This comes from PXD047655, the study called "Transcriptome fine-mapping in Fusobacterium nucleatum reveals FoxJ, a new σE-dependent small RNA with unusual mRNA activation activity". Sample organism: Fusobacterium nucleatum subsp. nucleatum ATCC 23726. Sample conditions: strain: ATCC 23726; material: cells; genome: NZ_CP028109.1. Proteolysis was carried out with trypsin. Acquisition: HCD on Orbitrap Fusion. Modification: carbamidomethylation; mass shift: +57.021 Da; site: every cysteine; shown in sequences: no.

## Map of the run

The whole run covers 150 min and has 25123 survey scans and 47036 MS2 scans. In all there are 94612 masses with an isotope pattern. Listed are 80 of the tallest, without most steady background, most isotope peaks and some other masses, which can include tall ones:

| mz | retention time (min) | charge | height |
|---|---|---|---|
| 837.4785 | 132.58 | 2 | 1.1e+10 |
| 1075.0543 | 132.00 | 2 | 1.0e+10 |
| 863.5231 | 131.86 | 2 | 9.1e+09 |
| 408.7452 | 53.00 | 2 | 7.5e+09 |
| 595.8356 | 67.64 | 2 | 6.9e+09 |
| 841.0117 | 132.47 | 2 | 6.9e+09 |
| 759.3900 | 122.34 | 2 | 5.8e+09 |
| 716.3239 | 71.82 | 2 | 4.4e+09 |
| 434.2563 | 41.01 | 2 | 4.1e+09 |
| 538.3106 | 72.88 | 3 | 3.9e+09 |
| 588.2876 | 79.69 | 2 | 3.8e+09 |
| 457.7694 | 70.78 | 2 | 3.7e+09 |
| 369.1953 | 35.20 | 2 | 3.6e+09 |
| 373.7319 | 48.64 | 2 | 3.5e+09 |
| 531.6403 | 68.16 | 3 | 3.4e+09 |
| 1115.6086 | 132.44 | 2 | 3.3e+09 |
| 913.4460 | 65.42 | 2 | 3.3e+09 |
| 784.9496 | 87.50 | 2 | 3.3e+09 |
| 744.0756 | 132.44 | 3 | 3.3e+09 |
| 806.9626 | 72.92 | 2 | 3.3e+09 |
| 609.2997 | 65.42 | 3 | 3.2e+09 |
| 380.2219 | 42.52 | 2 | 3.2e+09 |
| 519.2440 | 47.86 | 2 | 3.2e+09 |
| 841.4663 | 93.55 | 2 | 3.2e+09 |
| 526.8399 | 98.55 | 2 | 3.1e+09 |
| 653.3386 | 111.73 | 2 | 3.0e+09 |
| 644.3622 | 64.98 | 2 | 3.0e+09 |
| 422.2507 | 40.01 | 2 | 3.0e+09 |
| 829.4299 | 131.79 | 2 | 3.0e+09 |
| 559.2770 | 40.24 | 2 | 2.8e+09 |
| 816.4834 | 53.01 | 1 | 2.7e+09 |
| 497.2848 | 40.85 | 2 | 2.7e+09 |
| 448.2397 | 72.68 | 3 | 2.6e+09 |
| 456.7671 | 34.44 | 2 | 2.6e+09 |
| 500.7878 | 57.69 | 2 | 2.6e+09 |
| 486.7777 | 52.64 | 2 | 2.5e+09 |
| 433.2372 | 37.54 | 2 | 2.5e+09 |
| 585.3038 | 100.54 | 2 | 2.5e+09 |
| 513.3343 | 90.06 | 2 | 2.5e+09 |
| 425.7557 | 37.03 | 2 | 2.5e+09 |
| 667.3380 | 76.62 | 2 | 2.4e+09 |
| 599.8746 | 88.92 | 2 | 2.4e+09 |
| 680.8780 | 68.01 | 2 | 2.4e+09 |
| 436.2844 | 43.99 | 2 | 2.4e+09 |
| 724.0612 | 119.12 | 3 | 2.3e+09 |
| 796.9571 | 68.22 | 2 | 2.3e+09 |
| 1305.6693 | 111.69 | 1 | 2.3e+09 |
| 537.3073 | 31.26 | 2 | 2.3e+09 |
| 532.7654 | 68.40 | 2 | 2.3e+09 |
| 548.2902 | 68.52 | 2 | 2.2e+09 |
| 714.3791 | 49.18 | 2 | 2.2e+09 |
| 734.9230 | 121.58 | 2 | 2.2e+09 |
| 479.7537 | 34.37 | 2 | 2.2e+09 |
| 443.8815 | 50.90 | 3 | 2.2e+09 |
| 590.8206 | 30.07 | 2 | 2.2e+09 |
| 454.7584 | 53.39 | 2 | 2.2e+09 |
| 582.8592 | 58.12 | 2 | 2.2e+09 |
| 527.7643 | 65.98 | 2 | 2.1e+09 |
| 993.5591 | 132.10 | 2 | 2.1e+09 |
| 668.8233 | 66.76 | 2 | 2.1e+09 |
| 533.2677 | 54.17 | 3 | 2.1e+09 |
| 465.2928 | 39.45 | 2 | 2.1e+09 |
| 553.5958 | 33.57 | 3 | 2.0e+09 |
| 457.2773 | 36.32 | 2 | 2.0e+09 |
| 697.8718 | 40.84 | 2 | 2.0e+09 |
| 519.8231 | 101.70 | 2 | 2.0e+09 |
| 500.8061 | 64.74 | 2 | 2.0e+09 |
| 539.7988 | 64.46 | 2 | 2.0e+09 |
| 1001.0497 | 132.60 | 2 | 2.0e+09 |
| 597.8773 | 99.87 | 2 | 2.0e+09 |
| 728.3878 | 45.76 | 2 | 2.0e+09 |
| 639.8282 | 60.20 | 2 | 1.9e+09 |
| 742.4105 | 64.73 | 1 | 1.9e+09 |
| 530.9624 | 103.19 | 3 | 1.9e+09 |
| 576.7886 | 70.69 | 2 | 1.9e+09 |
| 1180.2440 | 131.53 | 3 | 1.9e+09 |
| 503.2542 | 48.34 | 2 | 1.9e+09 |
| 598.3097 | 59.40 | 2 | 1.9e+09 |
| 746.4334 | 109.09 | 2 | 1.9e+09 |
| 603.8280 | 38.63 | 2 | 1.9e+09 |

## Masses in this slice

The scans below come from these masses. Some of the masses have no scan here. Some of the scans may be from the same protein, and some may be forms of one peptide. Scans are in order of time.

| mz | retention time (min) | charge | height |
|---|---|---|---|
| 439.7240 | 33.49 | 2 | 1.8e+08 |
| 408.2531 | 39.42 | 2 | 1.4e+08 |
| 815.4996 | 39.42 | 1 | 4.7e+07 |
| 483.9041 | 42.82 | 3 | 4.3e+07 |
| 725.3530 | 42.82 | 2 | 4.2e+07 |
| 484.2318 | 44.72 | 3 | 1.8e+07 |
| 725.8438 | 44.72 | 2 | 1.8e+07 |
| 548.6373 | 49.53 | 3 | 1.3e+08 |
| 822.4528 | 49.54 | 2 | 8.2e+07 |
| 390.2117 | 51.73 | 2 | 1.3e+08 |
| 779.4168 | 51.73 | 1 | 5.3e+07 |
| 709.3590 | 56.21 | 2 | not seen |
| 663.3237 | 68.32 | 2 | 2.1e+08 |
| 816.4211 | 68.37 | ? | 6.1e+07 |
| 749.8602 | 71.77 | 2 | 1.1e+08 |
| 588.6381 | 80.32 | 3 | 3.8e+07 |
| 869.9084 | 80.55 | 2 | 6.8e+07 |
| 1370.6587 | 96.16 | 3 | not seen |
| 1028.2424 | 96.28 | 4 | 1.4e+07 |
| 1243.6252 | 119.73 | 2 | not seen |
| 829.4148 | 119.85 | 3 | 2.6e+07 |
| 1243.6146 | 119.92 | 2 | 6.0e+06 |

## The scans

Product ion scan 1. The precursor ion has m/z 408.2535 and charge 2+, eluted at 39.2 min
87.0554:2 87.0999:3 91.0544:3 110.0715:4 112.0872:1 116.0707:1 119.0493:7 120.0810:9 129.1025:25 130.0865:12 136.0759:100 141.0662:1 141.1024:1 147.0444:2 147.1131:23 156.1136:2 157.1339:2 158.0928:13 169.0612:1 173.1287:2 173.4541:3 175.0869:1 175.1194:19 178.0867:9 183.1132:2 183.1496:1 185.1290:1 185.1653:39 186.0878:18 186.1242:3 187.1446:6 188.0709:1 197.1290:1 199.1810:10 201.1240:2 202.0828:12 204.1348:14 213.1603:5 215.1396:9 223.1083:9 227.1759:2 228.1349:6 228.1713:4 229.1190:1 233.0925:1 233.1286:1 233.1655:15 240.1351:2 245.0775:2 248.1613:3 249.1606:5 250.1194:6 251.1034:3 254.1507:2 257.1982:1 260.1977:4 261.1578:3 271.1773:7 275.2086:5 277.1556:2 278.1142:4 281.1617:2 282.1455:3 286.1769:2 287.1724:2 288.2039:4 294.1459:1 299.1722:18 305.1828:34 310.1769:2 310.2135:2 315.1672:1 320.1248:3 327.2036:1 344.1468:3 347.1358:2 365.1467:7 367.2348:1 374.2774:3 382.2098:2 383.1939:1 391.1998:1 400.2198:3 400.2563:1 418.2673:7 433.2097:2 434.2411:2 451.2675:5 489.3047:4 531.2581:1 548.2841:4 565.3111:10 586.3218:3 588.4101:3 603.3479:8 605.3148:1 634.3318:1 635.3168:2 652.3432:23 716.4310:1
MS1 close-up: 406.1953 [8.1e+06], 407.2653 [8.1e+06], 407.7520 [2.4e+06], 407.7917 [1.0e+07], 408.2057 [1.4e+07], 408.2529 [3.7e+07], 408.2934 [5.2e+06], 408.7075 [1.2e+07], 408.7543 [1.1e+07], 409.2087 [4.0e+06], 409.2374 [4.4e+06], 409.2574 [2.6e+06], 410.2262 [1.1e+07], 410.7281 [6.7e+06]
Assignment: VINAITGK
Match probability: 99%
Peak annotations:
87.0554,imm N
129.1025,y1-H2O+
130.0865,y1-NH3+
147.1131,y1+
185.1653,a2+
186.1242,y2-H2O+
201.1240,y4-NH3++
204.1348,y2+
213.1603,b2+
286.1769,int(AIT)
287.1724,y3-H2O+
299.1722,int(INA)
305.1828,y3+
310.1769,b3-NH3+
327.2036,b3+
400.2198,int(NAIT)
400.2563,y4-H2O+
418.2673,y4+
489.3047,y5+
586.3218,y6-NH3+
603.3479,y6+
716.4310,y7+

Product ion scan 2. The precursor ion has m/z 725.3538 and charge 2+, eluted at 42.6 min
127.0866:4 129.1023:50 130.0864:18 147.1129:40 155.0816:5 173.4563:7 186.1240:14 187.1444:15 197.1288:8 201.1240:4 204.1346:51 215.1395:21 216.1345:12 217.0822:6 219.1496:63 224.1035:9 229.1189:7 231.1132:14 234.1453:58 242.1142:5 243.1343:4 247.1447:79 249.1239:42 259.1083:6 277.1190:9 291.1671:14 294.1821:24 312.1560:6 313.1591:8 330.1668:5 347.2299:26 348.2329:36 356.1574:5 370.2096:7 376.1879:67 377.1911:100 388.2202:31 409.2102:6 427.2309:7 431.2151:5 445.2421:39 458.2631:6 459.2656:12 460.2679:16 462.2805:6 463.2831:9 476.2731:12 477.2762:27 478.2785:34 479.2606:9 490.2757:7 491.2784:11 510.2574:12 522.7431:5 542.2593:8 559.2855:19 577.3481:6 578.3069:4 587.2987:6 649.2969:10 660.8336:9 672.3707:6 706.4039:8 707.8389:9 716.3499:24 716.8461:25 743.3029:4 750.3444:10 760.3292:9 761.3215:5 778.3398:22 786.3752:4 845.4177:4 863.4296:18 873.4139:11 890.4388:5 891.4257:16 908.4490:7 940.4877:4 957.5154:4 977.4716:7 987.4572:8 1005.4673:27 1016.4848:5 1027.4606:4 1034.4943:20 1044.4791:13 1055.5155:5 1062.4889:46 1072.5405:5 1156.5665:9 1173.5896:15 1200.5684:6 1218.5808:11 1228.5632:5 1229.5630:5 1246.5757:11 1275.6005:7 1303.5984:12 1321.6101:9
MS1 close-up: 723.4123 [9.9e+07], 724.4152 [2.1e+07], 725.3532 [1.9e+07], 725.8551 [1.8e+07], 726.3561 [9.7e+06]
Assignment: EFTDREINGPSGK
Match probability: 99%
Peak annotations:
129.1023,y1-H2O+
130.0864,y1-NH3+
147.1129,y1+
186.1240,y2-H2O+
204.1346,y2+
224.1035,int(GPS-H2O)
242.1142,int(GPS)
249.1239,a2+
259.1083,b2-H2O+
277.1190,b2+
291.1671,y3+
356.1574,int(NGPS)
370.2096,y4-H2O+
388.2202,y4+
427.2309,y5-H2O+
445.2421,y5+
479.2606,y9++
522.7431,b9-H2O++
542.2593,y6-NH3+
559.2855,y6+
587.2987,y11++
649.2969,b5+
660.8336,y12++
672.3707,y7+
716.3499,precursor-H2O++
716.8461,precursor-NH3++
750.3444,a6+
760.3292,b6-H2O+
778.3398,b6+
863.4296,a7+
873.4139,b7-H2O+
891.4257,b7+
940.4877,y9-NH3+
957.5154,y9+
977.4716,a8+
987.4572,b8-H2O+
1005.4673,b8+
1034.4943,a9+
1044.4791,b9-H2O+
1055.5155,y10-NH3+
1062.4889,b9+
1072.5405,y10+
1156.5665,y11-NH3+
1173.5896,y11+
1218.5808,a11+
1228.5632,b11-H2O+
1229.5630,b11-H2O+ isotope
1246.5757,b11+
1275.6005,a12+
1303.5984,b12+

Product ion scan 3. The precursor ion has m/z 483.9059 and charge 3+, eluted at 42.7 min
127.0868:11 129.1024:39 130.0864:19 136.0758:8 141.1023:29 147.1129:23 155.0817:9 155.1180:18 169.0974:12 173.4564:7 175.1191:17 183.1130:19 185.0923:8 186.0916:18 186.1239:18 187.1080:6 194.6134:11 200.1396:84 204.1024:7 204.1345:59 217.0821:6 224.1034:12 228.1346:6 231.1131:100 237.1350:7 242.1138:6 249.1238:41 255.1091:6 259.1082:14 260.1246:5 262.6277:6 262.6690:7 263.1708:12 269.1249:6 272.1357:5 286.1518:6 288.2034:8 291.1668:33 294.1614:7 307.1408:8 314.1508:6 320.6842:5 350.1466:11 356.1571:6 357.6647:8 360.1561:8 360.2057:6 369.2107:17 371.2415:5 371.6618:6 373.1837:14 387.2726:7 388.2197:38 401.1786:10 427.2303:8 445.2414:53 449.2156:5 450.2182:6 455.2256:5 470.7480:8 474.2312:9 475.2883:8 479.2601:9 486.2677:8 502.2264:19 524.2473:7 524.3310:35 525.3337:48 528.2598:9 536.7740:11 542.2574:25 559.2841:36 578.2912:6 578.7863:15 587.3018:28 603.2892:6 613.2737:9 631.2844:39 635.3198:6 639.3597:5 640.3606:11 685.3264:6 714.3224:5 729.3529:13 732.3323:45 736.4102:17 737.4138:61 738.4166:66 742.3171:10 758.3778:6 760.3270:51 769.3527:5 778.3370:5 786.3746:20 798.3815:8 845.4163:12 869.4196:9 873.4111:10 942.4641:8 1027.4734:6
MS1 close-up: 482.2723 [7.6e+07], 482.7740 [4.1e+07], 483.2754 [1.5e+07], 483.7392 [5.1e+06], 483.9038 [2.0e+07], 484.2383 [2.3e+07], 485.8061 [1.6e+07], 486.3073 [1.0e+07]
The same neutral mass as scan 2, at another charge and at about the same time. Shared peaks include scan 2's y1+, y2+, y3+, y4+, y5+, y6+, y9++ and y11++.
Assignment: EFTDREINGPSGK
Match probability: 99%
Peak annotations:
129.1024,y1-H2O+
130.0864,y1-NH3+
147.1129,y1+
186.1239,y2-H2O+
187.1080,y2-NH3+
194.6134,y4++
204.1345,y2+
224.1034,int(GPS-H2O)
242.1138,int(GPS)
249.1238,a2+
259.1082,b2-H2O+
269.1249,int(NGP)
291.1668,y3+
356.1571,int(NGPS)
360.1561,b3-H2O+
373.1837,int(TDR)
388.2197,y4+
401.1786,int(DRE)
427.2303,y5-H2O+
445.2414,y5+
470.7480,y9-NH3++
479.2601,y9++
502.2264,int(TDRE)
528.2598,y10-NH3++
536.7740,y10++
542.2574,y6-NH3+
559.2841,y6+
578.2912,y11-H2O++
578.7863,y11-NH3++
587.3018,y11++
631.2844,b5-H2O+
760.3270,b6-H2O+
778.3370,b6+
873.4111,b7-H2O+

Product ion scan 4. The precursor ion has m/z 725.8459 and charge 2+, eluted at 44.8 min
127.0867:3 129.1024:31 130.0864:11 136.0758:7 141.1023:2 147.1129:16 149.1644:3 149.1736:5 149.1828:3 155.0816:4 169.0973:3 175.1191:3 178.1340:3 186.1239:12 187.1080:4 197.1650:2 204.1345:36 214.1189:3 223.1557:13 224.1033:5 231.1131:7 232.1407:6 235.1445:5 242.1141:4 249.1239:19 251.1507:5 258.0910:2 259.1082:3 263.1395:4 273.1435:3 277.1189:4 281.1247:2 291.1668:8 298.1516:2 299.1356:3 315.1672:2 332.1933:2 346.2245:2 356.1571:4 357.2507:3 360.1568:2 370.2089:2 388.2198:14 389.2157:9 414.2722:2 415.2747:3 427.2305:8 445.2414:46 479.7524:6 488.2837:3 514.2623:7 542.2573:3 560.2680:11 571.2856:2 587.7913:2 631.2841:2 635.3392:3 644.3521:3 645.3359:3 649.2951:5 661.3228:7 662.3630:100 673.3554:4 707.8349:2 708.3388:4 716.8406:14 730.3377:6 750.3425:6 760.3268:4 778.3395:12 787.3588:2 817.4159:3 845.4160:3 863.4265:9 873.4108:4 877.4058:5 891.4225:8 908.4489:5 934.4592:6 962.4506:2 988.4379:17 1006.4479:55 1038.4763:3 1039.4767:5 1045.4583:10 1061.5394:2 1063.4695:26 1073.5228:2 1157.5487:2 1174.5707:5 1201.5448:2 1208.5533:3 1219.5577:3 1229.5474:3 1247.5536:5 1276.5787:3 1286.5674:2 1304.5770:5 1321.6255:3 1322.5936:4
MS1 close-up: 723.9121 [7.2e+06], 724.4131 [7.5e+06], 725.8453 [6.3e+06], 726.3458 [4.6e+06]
Against scan 3, this peptide measures about 0.98 Da heavier. Recurring here: that scan's b6+, y1+, y2+, y3+, y4+ and y5+. Moved by the same mass, divided by the ion's charge: scan 3's y6+ to 560.2680, y9++ to 479.7524, y11++ to 587.7913.
Assignment: EFTDREIN[Deamidated]GPSGK
Match probability: 99%
Peak annotations:
127.0867,int(GP-CO)
129.1024,y1-H2O+
130.0864,y1-NH3+
147.1129,y1+
155.0816,int(GP)
186.1239,y2-H2O+
187.1080,y2-NH3+
204.1345,y2+
224.1033,int(GPS-H2O)
242.1141,int(GPS)
249.1239,a2+
259.1082,b2-H2O+
277.1189,b2+
291.1668,y3+
299.1356,int(GPSG)
360.1568,b3-H2O+
370.2089,y4-H2O+
388.2198,y4+
427.2305,y5-H2O+
445.2414,y5+
479.7524,y9++
514.2623,int(DREI)
542.2573,y6-H2O+
560.2680,y6+
587.7913,y11++
631.2841,b5-H2O+
649.2951,b5+
661.3228,y12++
673.3554,y7+
716.8406,precursor-H2O++
750.3425,a6+
760.3268,b6-H2O+
778.3395,b6+
863.4265,a7+
873.4108,b7-H2O+
891.4225,b7+
988.4379,b8-H2O+
1006.4479,b8+
1045.4583,b9-H2O+
1063.4695,b9+
1073.5228,y10+
1157.5487,y11-NH3+
1174.5707,y11+
1219.5577,a11+
1229.5474,b11-H2O+
1247.5536,b11+
1276.5787,a12+
1286.5674,b12-H2O+
1304.5770,b12+

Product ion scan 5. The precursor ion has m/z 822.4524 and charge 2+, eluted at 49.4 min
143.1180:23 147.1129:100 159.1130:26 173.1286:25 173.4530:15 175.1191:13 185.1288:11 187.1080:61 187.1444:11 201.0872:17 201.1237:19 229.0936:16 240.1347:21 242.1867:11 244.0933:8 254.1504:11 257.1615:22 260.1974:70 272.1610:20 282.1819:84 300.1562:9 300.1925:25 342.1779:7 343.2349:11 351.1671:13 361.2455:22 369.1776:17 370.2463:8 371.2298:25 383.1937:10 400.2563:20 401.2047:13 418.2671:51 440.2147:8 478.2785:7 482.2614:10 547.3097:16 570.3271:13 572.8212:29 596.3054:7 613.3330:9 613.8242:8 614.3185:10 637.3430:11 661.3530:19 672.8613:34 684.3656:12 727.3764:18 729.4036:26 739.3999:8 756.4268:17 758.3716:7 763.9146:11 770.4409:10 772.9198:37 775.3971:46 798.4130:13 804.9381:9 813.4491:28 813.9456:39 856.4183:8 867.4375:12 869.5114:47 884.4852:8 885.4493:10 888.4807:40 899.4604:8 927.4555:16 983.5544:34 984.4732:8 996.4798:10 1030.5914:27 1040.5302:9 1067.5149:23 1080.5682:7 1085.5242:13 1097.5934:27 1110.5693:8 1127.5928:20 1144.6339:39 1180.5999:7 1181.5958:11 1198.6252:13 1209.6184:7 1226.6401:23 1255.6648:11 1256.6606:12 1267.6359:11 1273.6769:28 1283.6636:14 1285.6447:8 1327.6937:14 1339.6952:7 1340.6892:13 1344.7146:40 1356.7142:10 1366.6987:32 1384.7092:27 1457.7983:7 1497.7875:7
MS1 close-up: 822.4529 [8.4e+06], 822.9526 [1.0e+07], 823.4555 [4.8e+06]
Assignment: VSIAENK[Methyl]INNEGTIK
Match probability: 90%
Peak annotations:
147.1129,y1+
159.1130,a2+
173.1286,int(SI-CO)
185.1288,int(IA)
187.1080,b2+
201.0872,int(AE)
201.1237,int(SI)
229.0936,int(NN)
242.1867,y2-H2O+
244.0933,int(EN)
254.1504,int(SIA-H2O)
257.1615,int(NK[Methyl])
260.1974,y2+
272.1610,int(SIA)
282.1819,b3-H2O+
300.1925,b3+
342.1779,int(INN)
343.2349,y3-H2O+
361.2455,y3+
370.2463,int(NK[Methyl]I)
371.2298,b4+
400.2563,y4-H2O+
401.2047,int(SIAE)
418.2671,y4+
482.2614,b5-H2O+
547.3097,y5+
572.8212,y10++
596.3054,b6-H2O+
613.8242,b11++
614.3185,b6+
637.3430,y11++
661.3530,y6+
672.8613,y12++
729.4036,y13++
739.3999,b7-NH3+
756.4268,b7+
758.3716,y7-NH3+
763.9146,y14-H2O++
772.9198,y14++
775.3971,y7+
813.4491,precursor-H2O++
813.9456,precursor-NH3++
869.5114,b8+
888.4807,y8+
983.5544,b9+
1030.5914,y9+
1080.5682,b10-NH3+
1097.5934,b10+
1144.6339,y10+
1209.6184,b11-NH3+
1226.6401,b11+
1255.6648,y11-H2O+
1256.6606,y11-NH3+
1273.6769,y11+
1283.6636,b12+
1327.6937,y12-NH3+
1344.7146,y12+
1356.7142,a13+
1366.6987,b13-H2O+
1384.7092,b13+
1457.7983,y13+
1497.7875,b14+

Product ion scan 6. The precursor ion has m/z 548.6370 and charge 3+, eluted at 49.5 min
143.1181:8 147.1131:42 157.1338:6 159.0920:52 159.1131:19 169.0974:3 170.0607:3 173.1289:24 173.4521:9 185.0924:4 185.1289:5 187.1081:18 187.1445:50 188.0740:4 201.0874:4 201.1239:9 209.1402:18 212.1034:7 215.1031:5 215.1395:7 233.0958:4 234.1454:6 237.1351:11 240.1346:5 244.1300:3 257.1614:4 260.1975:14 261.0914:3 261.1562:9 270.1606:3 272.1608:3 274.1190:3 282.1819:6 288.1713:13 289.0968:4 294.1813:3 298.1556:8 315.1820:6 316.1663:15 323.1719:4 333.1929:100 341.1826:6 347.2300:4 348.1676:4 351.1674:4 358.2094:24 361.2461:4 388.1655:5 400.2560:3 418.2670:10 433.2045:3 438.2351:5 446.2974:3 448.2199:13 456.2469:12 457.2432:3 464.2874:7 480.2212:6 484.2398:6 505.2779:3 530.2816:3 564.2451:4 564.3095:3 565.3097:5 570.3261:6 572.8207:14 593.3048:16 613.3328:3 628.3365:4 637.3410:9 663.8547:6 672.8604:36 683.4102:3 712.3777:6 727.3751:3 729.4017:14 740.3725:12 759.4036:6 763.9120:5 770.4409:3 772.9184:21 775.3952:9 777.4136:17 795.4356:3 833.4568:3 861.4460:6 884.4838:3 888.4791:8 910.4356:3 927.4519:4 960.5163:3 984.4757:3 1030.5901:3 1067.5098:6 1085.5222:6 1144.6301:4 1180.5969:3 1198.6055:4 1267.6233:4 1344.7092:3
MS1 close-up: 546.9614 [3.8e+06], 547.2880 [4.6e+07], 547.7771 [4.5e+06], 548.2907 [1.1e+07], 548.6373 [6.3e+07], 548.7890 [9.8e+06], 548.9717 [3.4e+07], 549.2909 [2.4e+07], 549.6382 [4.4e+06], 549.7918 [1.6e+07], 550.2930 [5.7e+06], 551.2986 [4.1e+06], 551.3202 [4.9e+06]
Same neutral mass as scan 5, at another charge and at about the same time. Recurring here: that scan's y9+, y10+, y10++, y11++, y12+, y12++, y13++ and y14++.
Assignment: VSIAENK[Methyl]INNEGTIK
Match probability: 90%
Peak annotations:
147.1131,y1+
159.1131,a2+
169.0974,b2-H2O+
187.1081,b2+
201.1239,y4-NH3++
260.1975,y2+
272.1608,int(SIA)
282.1819,b3-H2O+
361.2461,y3+
400.2560,y4-H2O+
418.2670,y4+
457.2432,int(AENK[Methyl])
530.2816,y5-NH3+
564.3095,y10-NH3++
572.8207,y10++
628.3365,y11-H2O++
637.3410,y11++
663.8547,y12-H2O++
672.8604,y12++
729.4017,y13++
763.9120,y14-H2O++
772.9184,y14++
775.3952,y7+
888.4791,y8+
1030.5901,y9+
1144.6301,y10+
1344.7092,y12+

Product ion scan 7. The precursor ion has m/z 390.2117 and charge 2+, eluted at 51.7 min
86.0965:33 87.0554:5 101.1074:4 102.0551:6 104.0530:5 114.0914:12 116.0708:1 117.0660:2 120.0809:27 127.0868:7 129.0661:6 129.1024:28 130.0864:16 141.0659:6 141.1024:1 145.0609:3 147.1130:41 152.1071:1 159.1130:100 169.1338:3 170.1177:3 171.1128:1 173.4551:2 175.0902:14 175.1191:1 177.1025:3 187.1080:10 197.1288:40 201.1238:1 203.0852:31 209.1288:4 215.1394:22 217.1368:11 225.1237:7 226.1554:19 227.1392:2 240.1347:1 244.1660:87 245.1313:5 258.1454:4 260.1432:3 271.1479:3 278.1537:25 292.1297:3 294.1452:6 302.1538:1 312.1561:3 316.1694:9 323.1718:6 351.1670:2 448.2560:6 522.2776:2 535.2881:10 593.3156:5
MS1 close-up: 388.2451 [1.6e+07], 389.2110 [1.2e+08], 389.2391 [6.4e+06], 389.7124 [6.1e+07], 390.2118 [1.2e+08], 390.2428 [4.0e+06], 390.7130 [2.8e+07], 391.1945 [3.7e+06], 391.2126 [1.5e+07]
Assignment: SVAMIMK
Match probability: 90%
Peak annotations:
86.0965,imm L/I
101.1074,imm K
104.0530,imm M
129.1024,y1-H2O+
130.0864,y1-NH3+
147.1130,y1+
159.1130,a2+
187.1080,b2+
240.1347,b3-H2O+
258.1454,b3+
260.1432,y2-H2O+
278.1537,y2+
302.1538,int(VAM)
316.1694,int(AMI)
522.2776,y4+
593.3156,y5+

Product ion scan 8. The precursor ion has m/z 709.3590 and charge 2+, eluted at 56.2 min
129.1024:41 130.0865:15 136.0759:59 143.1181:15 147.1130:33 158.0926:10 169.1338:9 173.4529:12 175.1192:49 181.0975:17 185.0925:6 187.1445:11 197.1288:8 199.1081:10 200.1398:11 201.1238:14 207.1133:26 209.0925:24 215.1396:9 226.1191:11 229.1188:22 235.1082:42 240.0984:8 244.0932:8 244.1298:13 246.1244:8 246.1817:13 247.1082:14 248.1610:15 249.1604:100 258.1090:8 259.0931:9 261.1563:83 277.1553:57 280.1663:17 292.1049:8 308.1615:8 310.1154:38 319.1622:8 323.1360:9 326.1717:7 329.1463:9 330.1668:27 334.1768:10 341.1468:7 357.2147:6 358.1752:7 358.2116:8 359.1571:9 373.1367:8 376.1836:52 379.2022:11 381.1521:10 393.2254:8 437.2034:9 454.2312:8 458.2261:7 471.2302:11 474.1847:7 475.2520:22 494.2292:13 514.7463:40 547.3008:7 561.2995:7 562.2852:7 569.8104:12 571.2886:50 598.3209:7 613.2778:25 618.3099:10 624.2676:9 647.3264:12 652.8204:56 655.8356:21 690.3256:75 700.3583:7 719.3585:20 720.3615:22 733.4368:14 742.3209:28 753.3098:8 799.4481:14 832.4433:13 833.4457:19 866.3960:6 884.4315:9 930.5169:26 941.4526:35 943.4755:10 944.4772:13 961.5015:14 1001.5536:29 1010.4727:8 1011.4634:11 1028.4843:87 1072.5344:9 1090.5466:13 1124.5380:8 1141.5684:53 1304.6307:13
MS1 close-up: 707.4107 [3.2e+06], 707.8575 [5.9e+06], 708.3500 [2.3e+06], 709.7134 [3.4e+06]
Assignment: IYLSGK[Methyl]ESYGMR
Match probability: 90%
Peak annotations:
136.0759,imm Y
158.0926,y1-NH3+
175.1192,y1+
249.1604,a2+
277.1553,b2+
471.2302,y8++
514.7463,y9++
562.2852,y10-H2O++
571.2886,y10++
613.2778,y5+
652.8204,y11++
700.3583,precursor-H2O++
742.3209,y6+
884.4315,y7+
941.4526,y8+
1010.4727,y9-H2O+
1011.4634,y9-NH3+
1028.4843,y9+
1124.5380,y10-NH3+
1141.5684,y10+
1304.6307,y11+

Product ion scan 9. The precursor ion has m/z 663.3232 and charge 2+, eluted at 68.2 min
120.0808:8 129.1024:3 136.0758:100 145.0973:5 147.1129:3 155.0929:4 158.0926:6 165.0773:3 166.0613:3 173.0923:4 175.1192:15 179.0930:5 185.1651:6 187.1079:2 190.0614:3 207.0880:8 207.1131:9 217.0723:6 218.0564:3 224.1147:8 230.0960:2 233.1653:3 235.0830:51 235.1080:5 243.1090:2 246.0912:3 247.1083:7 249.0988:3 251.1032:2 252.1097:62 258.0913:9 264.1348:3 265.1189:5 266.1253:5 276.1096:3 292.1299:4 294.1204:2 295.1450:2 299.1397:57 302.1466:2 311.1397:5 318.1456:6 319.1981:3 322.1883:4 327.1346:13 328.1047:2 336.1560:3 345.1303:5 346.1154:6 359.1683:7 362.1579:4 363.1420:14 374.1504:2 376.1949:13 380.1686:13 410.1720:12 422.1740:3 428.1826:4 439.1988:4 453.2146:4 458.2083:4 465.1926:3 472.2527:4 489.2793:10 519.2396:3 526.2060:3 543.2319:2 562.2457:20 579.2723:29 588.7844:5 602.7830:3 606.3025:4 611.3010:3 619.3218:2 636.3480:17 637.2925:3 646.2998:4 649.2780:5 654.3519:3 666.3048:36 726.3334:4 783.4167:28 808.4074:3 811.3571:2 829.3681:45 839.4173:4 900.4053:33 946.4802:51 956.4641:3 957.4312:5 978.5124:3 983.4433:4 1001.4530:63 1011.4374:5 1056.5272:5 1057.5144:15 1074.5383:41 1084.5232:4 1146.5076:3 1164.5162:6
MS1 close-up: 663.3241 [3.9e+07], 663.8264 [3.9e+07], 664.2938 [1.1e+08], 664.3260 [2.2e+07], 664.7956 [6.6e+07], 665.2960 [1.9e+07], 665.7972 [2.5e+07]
Assignment: NHQYFFIGGSR
Match probability: 99%
Peak annotations:
120.0808,imm F
136.0758,imm Y
158.0926,y1-NH3+
175.1192,y1+
224.1147,a2+
235.0830,b2-NH3+
252.1097,b2+
264.1348,int(QY-CO)
266.1253,int(HQ)
292.1299,int(QY)
295.1450,int(FF)
302.1466,y3-NH3+
311.1397,int(YF)
359.1683,y4-NH3+
362.1579,b3-H2O+
363.1420,b3-NH3+
376.1949,y4+
380.1686,b3+
439.1988,int(QYF)
458.2083,int(YFF)
472.2527,y5-NH3+
489.2793,y5+
526.2060,b4-NH3+
543.2319,b4+
606.3025,y10++
619.3218,y6-NH3+
636.3480,y6+
783.4167,y7+
946.4802,y8+
1056.5272,y9-H2O+
1057.5144,y9-NH3+
1074.5383,y9+
Another precursor seems to contribute: YYTAYSPCFR (2+, m/z 664.29): y2+ 322.1883, b2+ 327.1346, b3+ 428.1826, y4+ 579.2723, y5+ 666.3048, y6+ 829.3681, y7+ 900.4053, y8+ 1001.4530, y9+ 1164.5162

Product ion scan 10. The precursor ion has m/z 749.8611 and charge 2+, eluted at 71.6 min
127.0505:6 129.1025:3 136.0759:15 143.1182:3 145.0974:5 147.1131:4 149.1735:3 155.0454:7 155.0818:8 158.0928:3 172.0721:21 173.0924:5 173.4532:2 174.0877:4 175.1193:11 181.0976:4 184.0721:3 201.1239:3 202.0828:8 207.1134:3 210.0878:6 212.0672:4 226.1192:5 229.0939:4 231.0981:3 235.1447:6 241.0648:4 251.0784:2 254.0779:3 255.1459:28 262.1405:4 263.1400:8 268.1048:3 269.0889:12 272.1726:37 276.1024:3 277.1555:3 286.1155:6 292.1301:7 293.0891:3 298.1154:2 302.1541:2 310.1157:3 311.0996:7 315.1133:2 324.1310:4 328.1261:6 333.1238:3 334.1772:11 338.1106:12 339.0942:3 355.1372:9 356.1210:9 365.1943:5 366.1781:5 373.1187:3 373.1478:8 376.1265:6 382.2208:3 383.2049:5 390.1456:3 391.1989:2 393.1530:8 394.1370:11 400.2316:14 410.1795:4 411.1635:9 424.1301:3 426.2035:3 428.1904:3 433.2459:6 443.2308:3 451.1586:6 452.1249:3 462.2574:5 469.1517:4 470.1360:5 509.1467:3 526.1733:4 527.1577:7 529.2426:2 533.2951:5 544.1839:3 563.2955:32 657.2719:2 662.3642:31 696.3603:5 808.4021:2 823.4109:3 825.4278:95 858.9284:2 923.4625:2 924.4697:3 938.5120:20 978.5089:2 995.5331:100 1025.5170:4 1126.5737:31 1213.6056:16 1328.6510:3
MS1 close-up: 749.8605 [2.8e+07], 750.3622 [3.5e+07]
Assignment: GNNSMGIYVYQPR
Match probability: 99%
Peak annotations:
136.0759,imm Y
155.0454,b2-NH3+
158.0928,y1-NH3+
172.0721,b2+
174.0877,int(NS-CO)
175.1193,y1+
184.0721,int(NS-H2O)
202.0828,int(NS)
226.1192,int(QP)
229.0939,int(NN)
235.1447,int(YV-CO)
255.1459,y2-NH3+
263.1400,int(YV)
268.1048,b3-H2O+
269.0889,b3-NH3+
272.1726,y2+
276.1024,int(SMG)
277.1555,int(IY)
286.1155,b3+
292.1301,int(YQ)
302.1541,int(MGI)
315.1133,int(NSM-H2O)
333.1238,int(NSM)
334.1772,int(GIY)
355.1372,b4-H2O+
356.1210,b4-NH3+
373.1478,b4+
382.2208,y3-H2O+
383.2049,y3-NH3+
390.1456,int(NSMG)
391.1989,int(VYQ)
400.2316,y3+
426.2035,int(YVY)
433.2459,int(GIYV)
544.1839,b6-NH3+
563.2955,y4+
657.2719,b7-NH3+
662.3642,y5+
808.4021,y6-NH3+
825.4278,y6+
938.5120,y7+
978.5089,y8-NH3+
995.5331,y8+
1126.5737,y9+
1213.6056,y10+
Another precursor seems to contribute: ATATETDLYASIDK (2+, m/z 749.87): y1+ 147.1131, b2+ 173.0924, y2+ 262.1405, y4+ 462.2574, y5+ 533.2951, y6+ 696.3603, y8+ 924.4697, y9+ 1025.5170

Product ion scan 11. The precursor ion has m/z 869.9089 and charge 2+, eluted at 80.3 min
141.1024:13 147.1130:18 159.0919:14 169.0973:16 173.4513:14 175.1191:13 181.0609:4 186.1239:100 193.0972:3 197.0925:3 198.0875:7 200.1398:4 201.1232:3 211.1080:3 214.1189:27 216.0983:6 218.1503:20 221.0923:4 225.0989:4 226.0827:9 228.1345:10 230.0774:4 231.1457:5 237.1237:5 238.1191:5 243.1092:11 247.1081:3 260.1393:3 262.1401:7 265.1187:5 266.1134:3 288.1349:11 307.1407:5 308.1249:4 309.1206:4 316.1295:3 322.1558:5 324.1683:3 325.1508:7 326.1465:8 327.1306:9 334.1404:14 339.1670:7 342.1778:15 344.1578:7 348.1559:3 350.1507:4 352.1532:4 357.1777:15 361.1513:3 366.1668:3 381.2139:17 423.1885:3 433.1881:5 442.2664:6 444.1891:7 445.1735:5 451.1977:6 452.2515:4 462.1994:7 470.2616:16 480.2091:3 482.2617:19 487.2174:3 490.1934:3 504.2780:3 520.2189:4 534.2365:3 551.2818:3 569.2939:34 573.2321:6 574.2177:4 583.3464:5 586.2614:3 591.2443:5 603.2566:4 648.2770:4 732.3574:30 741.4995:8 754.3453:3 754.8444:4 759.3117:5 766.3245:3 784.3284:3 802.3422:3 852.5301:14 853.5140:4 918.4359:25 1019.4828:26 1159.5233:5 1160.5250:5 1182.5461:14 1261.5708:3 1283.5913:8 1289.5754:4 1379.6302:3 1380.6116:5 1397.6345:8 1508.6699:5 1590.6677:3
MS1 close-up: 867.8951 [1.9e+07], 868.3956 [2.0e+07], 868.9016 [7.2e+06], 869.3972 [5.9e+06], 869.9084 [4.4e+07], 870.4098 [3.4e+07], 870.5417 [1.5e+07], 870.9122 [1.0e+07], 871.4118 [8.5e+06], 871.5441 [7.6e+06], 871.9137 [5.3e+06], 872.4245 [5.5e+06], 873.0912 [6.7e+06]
Assignment: NVQNTYTWYSTYAK
Match probability: 99%
Peak annotations:
147.1130,y1+
159.0919,imm W
186.1239,a2+
197.0925,b2-NH3+
198.0875,int(NT-H2O)
200.1398,y2-H2O+
201.1232,y2-NH3+
214.1189,b2+
216.0983,int(NT)
218.1503,y2+
228.1345,int(VQ)
237.1237,int(TY-CO)
243.1092,int(QN)
247.1081,int(TY-H2O)
260.1393,int(TW-CO)
265.1187,int(TY)
288.1349,int(TW)
322.1558,int(WY-CO)
324.1683,b3-H2O+
325.1508,b3-NH3+
326.1465,int(QNT-H2O)
334.1404,int(YST-H2O)
342.1778,b3+
344.1578,int(QNT)
348.1559,int(TYT-H2O)
350.1507,int(WY)
352.1532,int(YST)
366.1668,int(TYT)
381.2139,y3+
423.1885,int(STYA)
433.1881,int(YTW-H2O)
451.1977,int(YTW)
480.2091,int(NTYT)
482.2617,y4+
551.2818,y5-H2O+
569.2939,y5+
732.3574,y6+
754.3453,y12-H2O++
754.8444,y12-NH3++
918.4359,y7+
1019.4828,y8+
1182.5461,y9+
1283.5913,y10+
1379.6302,y11-H2O+
1380.6116,y11-NH3+
1397.6345,y11+
1508.6699,y12-NH3+

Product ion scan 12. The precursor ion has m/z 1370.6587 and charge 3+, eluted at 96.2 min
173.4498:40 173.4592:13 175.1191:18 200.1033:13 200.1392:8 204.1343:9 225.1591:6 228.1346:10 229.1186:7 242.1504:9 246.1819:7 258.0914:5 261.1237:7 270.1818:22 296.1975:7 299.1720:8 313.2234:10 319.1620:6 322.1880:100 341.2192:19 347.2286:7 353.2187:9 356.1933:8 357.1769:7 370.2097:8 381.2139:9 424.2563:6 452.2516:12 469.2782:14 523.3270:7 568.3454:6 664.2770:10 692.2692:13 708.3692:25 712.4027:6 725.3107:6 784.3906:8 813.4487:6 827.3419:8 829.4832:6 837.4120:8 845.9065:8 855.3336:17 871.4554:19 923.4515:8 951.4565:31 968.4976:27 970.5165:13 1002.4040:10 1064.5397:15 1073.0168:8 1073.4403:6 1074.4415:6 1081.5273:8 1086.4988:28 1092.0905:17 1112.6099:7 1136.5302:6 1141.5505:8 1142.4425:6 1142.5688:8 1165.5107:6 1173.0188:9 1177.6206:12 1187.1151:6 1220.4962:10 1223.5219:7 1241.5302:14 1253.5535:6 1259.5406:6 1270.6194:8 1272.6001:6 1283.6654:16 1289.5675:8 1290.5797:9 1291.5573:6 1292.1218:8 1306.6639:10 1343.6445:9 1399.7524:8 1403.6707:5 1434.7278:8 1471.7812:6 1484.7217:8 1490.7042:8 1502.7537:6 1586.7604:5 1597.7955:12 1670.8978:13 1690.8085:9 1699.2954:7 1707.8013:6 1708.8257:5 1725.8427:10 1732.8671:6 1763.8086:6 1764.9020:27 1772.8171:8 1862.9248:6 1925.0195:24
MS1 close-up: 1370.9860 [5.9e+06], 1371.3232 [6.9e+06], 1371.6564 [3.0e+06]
Assignment: VGLAQVEENSDGGISAGHVEPNSHQYQELINEGTIDFR
Match probability: 90%
Peak annotations:
175.1191,y1+
228.1346,int(GGI)
242.1504,int(GLA)
270.1818,b3+
299.1720,int(AQV)
313.2234,a4+
322.1880,y2+
341.2192,b4+
357.1769,int(QVE)
370.2097,int(GLAQ)
452.2516,b5-NH3+
469.2782,b5+
568.3454,b6+
708.3692,y6+
837.4120,y7+
923.4515,b9-NH3+
951.4565,y8+
1064.5397,y9+
1136.5302,y19-H2O++
1177.6206,y10+
1292.1218,y22++
1306.6639,y11+
1434.7278,y12+
1484.7217,y27++
1597.7955,y13+
1708.8257,y14-NH3+
1725.8427,y14+
1862.9248,y15+

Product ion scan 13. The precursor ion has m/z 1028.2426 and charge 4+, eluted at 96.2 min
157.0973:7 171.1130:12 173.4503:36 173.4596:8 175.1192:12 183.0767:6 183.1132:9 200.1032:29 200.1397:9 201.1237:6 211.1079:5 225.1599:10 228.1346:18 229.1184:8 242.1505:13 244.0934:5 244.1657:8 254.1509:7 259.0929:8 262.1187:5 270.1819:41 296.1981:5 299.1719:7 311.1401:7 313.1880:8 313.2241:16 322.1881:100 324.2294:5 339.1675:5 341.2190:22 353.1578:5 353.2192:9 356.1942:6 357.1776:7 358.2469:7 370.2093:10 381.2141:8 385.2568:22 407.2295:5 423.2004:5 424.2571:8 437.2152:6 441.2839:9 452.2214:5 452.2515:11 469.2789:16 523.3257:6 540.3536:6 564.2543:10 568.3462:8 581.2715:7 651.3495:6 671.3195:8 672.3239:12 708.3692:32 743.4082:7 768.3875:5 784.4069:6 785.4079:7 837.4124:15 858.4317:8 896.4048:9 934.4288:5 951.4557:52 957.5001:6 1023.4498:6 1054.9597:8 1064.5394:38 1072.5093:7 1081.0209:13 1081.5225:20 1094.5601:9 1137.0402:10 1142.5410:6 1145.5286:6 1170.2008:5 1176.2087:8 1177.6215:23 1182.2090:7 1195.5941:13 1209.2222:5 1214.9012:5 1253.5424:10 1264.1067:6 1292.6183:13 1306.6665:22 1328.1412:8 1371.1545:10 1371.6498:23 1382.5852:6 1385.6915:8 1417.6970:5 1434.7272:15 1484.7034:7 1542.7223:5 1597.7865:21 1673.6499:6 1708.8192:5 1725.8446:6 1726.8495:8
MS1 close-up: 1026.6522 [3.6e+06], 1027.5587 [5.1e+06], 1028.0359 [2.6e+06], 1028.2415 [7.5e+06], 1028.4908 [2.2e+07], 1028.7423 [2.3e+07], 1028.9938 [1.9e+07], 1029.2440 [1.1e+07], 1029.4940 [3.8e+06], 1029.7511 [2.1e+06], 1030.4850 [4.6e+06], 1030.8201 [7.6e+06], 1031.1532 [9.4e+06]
The same neutral mass as scan 12, at another charge and at about the same time. Shared peaks include scan 12's y8+, y9+, y10+, y11+, y12+, y13+, y14+ and y27++.
Assignment: VGLAQVEENSDGGISAGHVEPNSHQYQELINEGTIDFR
Match probability: 99%
Peak annotations:
157.0973,b2+
171.1130,int(GL)
175.1192,y1+
183.1132,int(IS-H2O)
200.1032,int(AQ)
200.1397,int(QV-CO)
201.1237,int(IS)
211.1079,int(VE-H2O)
228.1346,int(QV)
229.1184,int(VE)
242.1505,int(GLA)
244.0934,int(EN)
259.0929,int(EE)
270.1819,b3+
299.1719,int(AQV)
313.1880,int(LAQ)
313.2241,a4+
322.1881,y2+
339.1675,int(QVE-H2O)
341.2190,b4+
353.1578,int(SHQ)
357.1776,int(QVE)
370.2093,int(GLAQ)
423.2004,int(GHVE)
437.2152,y3+
441.2839,a5+
452.2515,b5-NH3+
469.2789,b5+
540.3536,a6+
564.2543,int(PNSHQ)
568.3462,b6+
651.3495,y5+
708.3692,y6+
837.4124,y7+
934.4288,y8-NH3+
951.4557,y8+
1064.5394,y9+
1072.5093,b22-NH3++
1081.0209,b22++
1081.5225,b22++ isotope
1137.0402,y19-NH3++
1142.5410,b11+
1177.6215,y10+
1306.6665,y11+
1371.1545,y24++
1371.6498,y24++ isotope
1417.6970,y12-NH3+
1434.7272,y12+
1484.7034,y27++
1597.7865,y13+
1708.8192,y14-NH3+
1725.8446,y14+
1726.8495,y14+ isotope

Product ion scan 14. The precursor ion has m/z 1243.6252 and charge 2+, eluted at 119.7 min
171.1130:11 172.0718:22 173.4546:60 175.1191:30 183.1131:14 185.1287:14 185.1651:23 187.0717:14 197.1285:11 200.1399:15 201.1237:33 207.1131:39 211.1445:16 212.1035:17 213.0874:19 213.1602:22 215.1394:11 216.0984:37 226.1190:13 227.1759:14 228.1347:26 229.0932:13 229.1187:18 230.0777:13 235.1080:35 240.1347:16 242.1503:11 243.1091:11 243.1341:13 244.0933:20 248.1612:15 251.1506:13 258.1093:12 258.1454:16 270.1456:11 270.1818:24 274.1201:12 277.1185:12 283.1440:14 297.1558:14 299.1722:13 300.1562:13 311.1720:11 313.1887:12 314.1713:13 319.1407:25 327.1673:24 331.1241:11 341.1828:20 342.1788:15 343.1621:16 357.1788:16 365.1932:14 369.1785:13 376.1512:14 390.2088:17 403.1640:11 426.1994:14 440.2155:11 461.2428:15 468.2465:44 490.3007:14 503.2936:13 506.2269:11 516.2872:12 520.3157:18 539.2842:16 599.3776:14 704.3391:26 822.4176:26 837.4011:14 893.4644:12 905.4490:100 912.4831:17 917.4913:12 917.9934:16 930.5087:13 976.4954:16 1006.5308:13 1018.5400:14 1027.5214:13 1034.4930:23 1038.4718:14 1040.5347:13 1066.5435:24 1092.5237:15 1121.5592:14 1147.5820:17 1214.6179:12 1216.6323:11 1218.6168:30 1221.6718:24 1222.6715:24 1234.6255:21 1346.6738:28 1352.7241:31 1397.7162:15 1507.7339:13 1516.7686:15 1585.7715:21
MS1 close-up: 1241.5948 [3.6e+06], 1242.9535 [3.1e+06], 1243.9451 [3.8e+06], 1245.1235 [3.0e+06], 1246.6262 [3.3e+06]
Assignment: ISGTVENSIGMYLDIASNMTNKK
Match probability: 90%
Peak annotations:
183.1131,b2-H2O+
201.1237,b2+
240.1347,b3-H2O+
258.1454,b3+
341.1828,b4-H2O+
490.3007,y4+
822.4176,y7+
893.4644,y8+
1006.5308,y9+
1121.5592,y10+
1216.6323,y11-H2O+
1397.7162,y12+
1585.7715,y14+

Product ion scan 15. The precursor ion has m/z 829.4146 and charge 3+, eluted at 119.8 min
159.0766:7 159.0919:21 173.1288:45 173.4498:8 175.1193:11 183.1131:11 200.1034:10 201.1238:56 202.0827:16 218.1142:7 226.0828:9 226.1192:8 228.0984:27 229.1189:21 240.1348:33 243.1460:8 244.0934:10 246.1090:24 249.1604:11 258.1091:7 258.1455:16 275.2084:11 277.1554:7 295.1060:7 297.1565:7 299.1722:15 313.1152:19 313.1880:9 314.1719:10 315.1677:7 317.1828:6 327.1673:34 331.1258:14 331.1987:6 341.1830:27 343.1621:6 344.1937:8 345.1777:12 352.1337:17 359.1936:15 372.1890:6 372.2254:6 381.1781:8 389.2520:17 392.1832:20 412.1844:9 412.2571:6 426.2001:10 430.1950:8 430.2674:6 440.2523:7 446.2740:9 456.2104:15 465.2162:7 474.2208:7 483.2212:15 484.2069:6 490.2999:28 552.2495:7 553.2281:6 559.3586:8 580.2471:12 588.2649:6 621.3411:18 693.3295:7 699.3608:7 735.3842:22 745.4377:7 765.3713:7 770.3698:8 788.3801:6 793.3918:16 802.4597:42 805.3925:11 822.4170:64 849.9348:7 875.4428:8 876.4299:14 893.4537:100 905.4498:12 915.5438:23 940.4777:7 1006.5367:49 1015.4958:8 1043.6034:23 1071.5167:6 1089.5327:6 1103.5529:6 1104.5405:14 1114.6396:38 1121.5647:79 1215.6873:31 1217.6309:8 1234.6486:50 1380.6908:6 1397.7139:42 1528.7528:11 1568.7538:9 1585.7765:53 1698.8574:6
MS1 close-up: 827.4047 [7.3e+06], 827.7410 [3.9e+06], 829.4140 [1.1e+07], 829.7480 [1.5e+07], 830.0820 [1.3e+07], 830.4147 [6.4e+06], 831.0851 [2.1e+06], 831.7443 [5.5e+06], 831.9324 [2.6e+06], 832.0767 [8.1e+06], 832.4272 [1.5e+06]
Same neutral mass as scan 14, in a different charge state and at about the same time. Shared peaks include that scan's b3+, y4+, y7+, y8+, y9+, y10+, y12+ and y14+.
Assignment: ISGTVENSIGMYLDIASNMTNKK
Match probability: 99%
Peak annotations:
159.0766,int(GT)
173.1288,a2+
183.1131,b2-H2O+
201.1238,b2+
202.0827,int(NS)
226.0828,int(EN-H2O)
228.0984,int(SGT-H2O)
229.1189,int(VE)
240.1348,b3-H2O+
243.1460,int(NK)
244.0934,int(EN)
246.1090,int(SGT)
249.1604,int(YL-CO)
258.1455,b3+
275.2084,y2+
277.1554,int(YL)
297.1565,int(NSI-H2O)
313.1152,int(ENS-H2O)
315.1677,int(NSI)
331.1258,int(ENS)
331.1987,a4+
341.1830,b4-H2O+
343.1621,int(VEN)
344.1937,int(TNK)
345.1777,int(SGTV)
352.1337,int(GMY)
359.1936,b4+
372.1890,int(NSIG)
372.2254,y3-NH3+
389.2520,y3+
392.1832,int(YLD)
430.1950,int(VENS)
440.2523,b5-H2O+
465.2162,int(IGMY)
490.2999,y4+
621.3411,y5+
699.3608,y12++
735.3842,y6+
770.3698,b8-H2O+
788.3801,b8+
793.3918,y14++
805.3925,y7-NH3+
822.4170,y7+
849.9348,y15++
875.4428,y8-H2O+
876.4299,y8-NH3+
893.4537,y8+
940.4777,b10-H2O+
1006.5367,y9+
1071.5167,b11-H2O+
1089.5327,b11+
1103.5529,y10-H2O+
1104.5405,y10-NH3+
1121.5647,y10+
1217.6309,y11-NH3+
1234.6486,y11+
1380.6908,y12-NH3+
1397.7139,y12+
1528.7528,y13+
1568.7538,y14-NH3+
1585.7765,y14+
1698.8574,y15+

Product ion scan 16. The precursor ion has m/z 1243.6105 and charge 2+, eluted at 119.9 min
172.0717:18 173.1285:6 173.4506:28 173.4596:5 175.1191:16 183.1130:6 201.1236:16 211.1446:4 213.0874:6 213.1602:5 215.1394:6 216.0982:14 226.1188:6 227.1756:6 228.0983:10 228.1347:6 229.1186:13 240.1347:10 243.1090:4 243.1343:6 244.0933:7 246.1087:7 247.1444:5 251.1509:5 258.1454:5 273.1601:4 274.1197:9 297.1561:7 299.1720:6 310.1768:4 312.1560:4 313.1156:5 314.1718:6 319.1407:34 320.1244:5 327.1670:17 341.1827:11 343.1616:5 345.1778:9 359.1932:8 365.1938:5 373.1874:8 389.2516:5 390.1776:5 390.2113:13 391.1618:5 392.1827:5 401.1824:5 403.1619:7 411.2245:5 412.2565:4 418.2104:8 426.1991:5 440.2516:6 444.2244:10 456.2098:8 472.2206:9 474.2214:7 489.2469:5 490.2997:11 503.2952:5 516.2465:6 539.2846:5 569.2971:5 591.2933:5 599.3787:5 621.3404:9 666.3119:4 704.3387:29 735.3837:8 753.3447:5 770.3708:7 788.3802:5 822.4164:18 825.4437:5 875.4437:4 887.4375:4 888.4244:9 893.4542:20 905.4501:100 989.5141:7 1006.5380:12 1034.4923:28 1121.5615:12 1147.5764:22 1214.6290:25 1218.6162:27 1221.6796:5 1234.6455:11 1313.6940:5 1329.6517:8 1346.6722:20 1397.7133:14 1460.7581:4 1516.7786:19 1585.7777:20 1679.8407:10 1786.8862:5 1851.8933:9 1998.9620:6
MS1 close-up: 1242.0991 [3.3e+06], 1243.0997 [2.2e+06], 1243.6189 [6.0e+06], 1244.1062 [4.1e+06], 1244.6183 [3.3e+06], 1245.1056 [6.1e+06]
Same neutral mass as scan 15, at another charge and at about the same time. Recurring here: scan 15's y6+, y7+, y8+, y9+, y10+, y11+, y12+ and y14+.
Assignment: ISGTVENSIGMYLDIASNMTNKK
Match probability: 90%
Peak annotations:
173.1285,a2+
183.1130,b2-H2O+
201.1236,b2+
228.0983,int(SGT-H2O)
240.1347,b3-H2O+
246.1087,int(SGT)
258.1454,b3+
341.1827,b4-H2O+
343.1616,int(VEN)
345.1778,int(SGTV)
359.1932,b4+
389.2516,y3+
392.1827,int(YLD)
440.2516,b5-H2O+
490.2997,y4+
569.2971,b6-H2O+
621.3404,y5+
735.3837,y6+
770.3708,b8-H2O+
788.3802,b8+
822.4164,y7+
875.4437,y8-H2O+
893.4542,y8+
989.5141,y9-NH3+
1006.5380,y9+
1121.5615,y10+
1234.6455,y11+
1397.7133,y12+
1585.7777,y14+

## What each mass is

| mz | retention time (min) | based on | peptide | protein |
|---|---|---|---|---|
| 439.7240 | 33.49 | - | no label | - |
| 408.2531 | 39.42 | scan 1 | VINAITGK | Autotransporter beta-domain protein (D5RD74) |
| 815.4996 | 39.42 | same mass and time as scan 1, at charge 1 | VINAITGK | Autotransporter beta-domain protein (D5RD74) |
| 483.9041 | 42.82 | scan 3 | EFTDREINGPSGK | Autotransporter beta-domain protein (D5RD74) |
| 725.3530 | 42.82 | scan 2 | EFTDREINGPSGK | Autotransporter beta-domain protein (D5RD74) |
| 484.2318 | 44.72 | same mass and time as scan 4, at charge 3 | EFTDREIN[Deamidated]GPSGK | Autotransporter beta-domain protein (D5RD74) |
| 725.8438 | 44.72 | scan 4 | EFTDREIN[Deamidated]GPSGK | Autotransporter beta-domain protein (D5RD74) |
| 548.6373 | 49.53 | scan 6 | VSIAENK[Methyl]INNEGTIK | Autotransporter beta-domain protein (D5RD74) |
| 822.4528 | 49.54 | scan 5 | VSIAENK[Methyl]INNEGTIK | Autotransporter beta-domain protein (D5RD74) |
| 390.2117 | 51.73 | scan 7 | SVAMIMK | Autotransporter beta-domain protein (D5RD74) |
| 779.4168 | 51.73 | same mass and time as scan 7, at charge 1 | SVAMIMK | Autotransporter beta-domain protein (D5RD74) |
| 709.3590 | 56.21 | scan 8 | IYLSGK[Methyl]ESYGMR | Autotransporter beta-domain protein (D5RD74) |
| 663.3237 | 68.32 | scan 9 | NHQYFFIGGSR | Autotransporter beta-domain protein (D5RD74) |
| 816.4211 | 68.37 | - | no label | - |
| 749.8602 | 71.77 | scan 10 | GNNSMGIYVYQPR | Autotransporter beta-domain protein (D5RD74) |
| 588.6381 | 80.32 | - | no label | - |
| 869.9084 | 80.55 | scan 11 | NVQNTYTWYSTYAK | Autotransporter beta-domain protein (D5RD74) |
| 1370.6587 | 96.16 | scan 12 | VGLAQVEENSDGGISAGHVEPNSHQYQELINEGTIDFR | Autotransporter beta-domain protein (D5RD74) |
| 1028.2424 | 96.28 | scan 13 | VGLAQVEENSDGGISAGHVEPNSHQYQELINEGTIDFR | Autotransporter beta-domain protein (D5RD74) |
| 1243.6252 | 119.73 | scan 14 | ISGTVENSIGMYLDIASNMTNKK | Autotransporter beta-domain protein (D5RD74) |
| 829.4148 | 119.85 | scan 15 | ISGTVENSIGMYLDIASNMTNKK | Autotransporter beta-domain protein (D5RD74) |
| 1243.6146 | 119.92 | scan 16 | ISGTVENSIGMYLDIASNMTNKK | Autotransporter beta-domain protein (D5RD74) |

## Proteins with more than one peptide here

- Scans 1, 2, 3, 4, 5, 6, 7, 8, 9, 10, 11, 12, 13, 14, 15 and 16: 10 peptides of Autotransporter beta-domain protein (HMPREF0397_1159, D5RD74). These scans cover residues 324-334, 394-406, 421-505, 539-545 and 554-591 of its 2336 residues.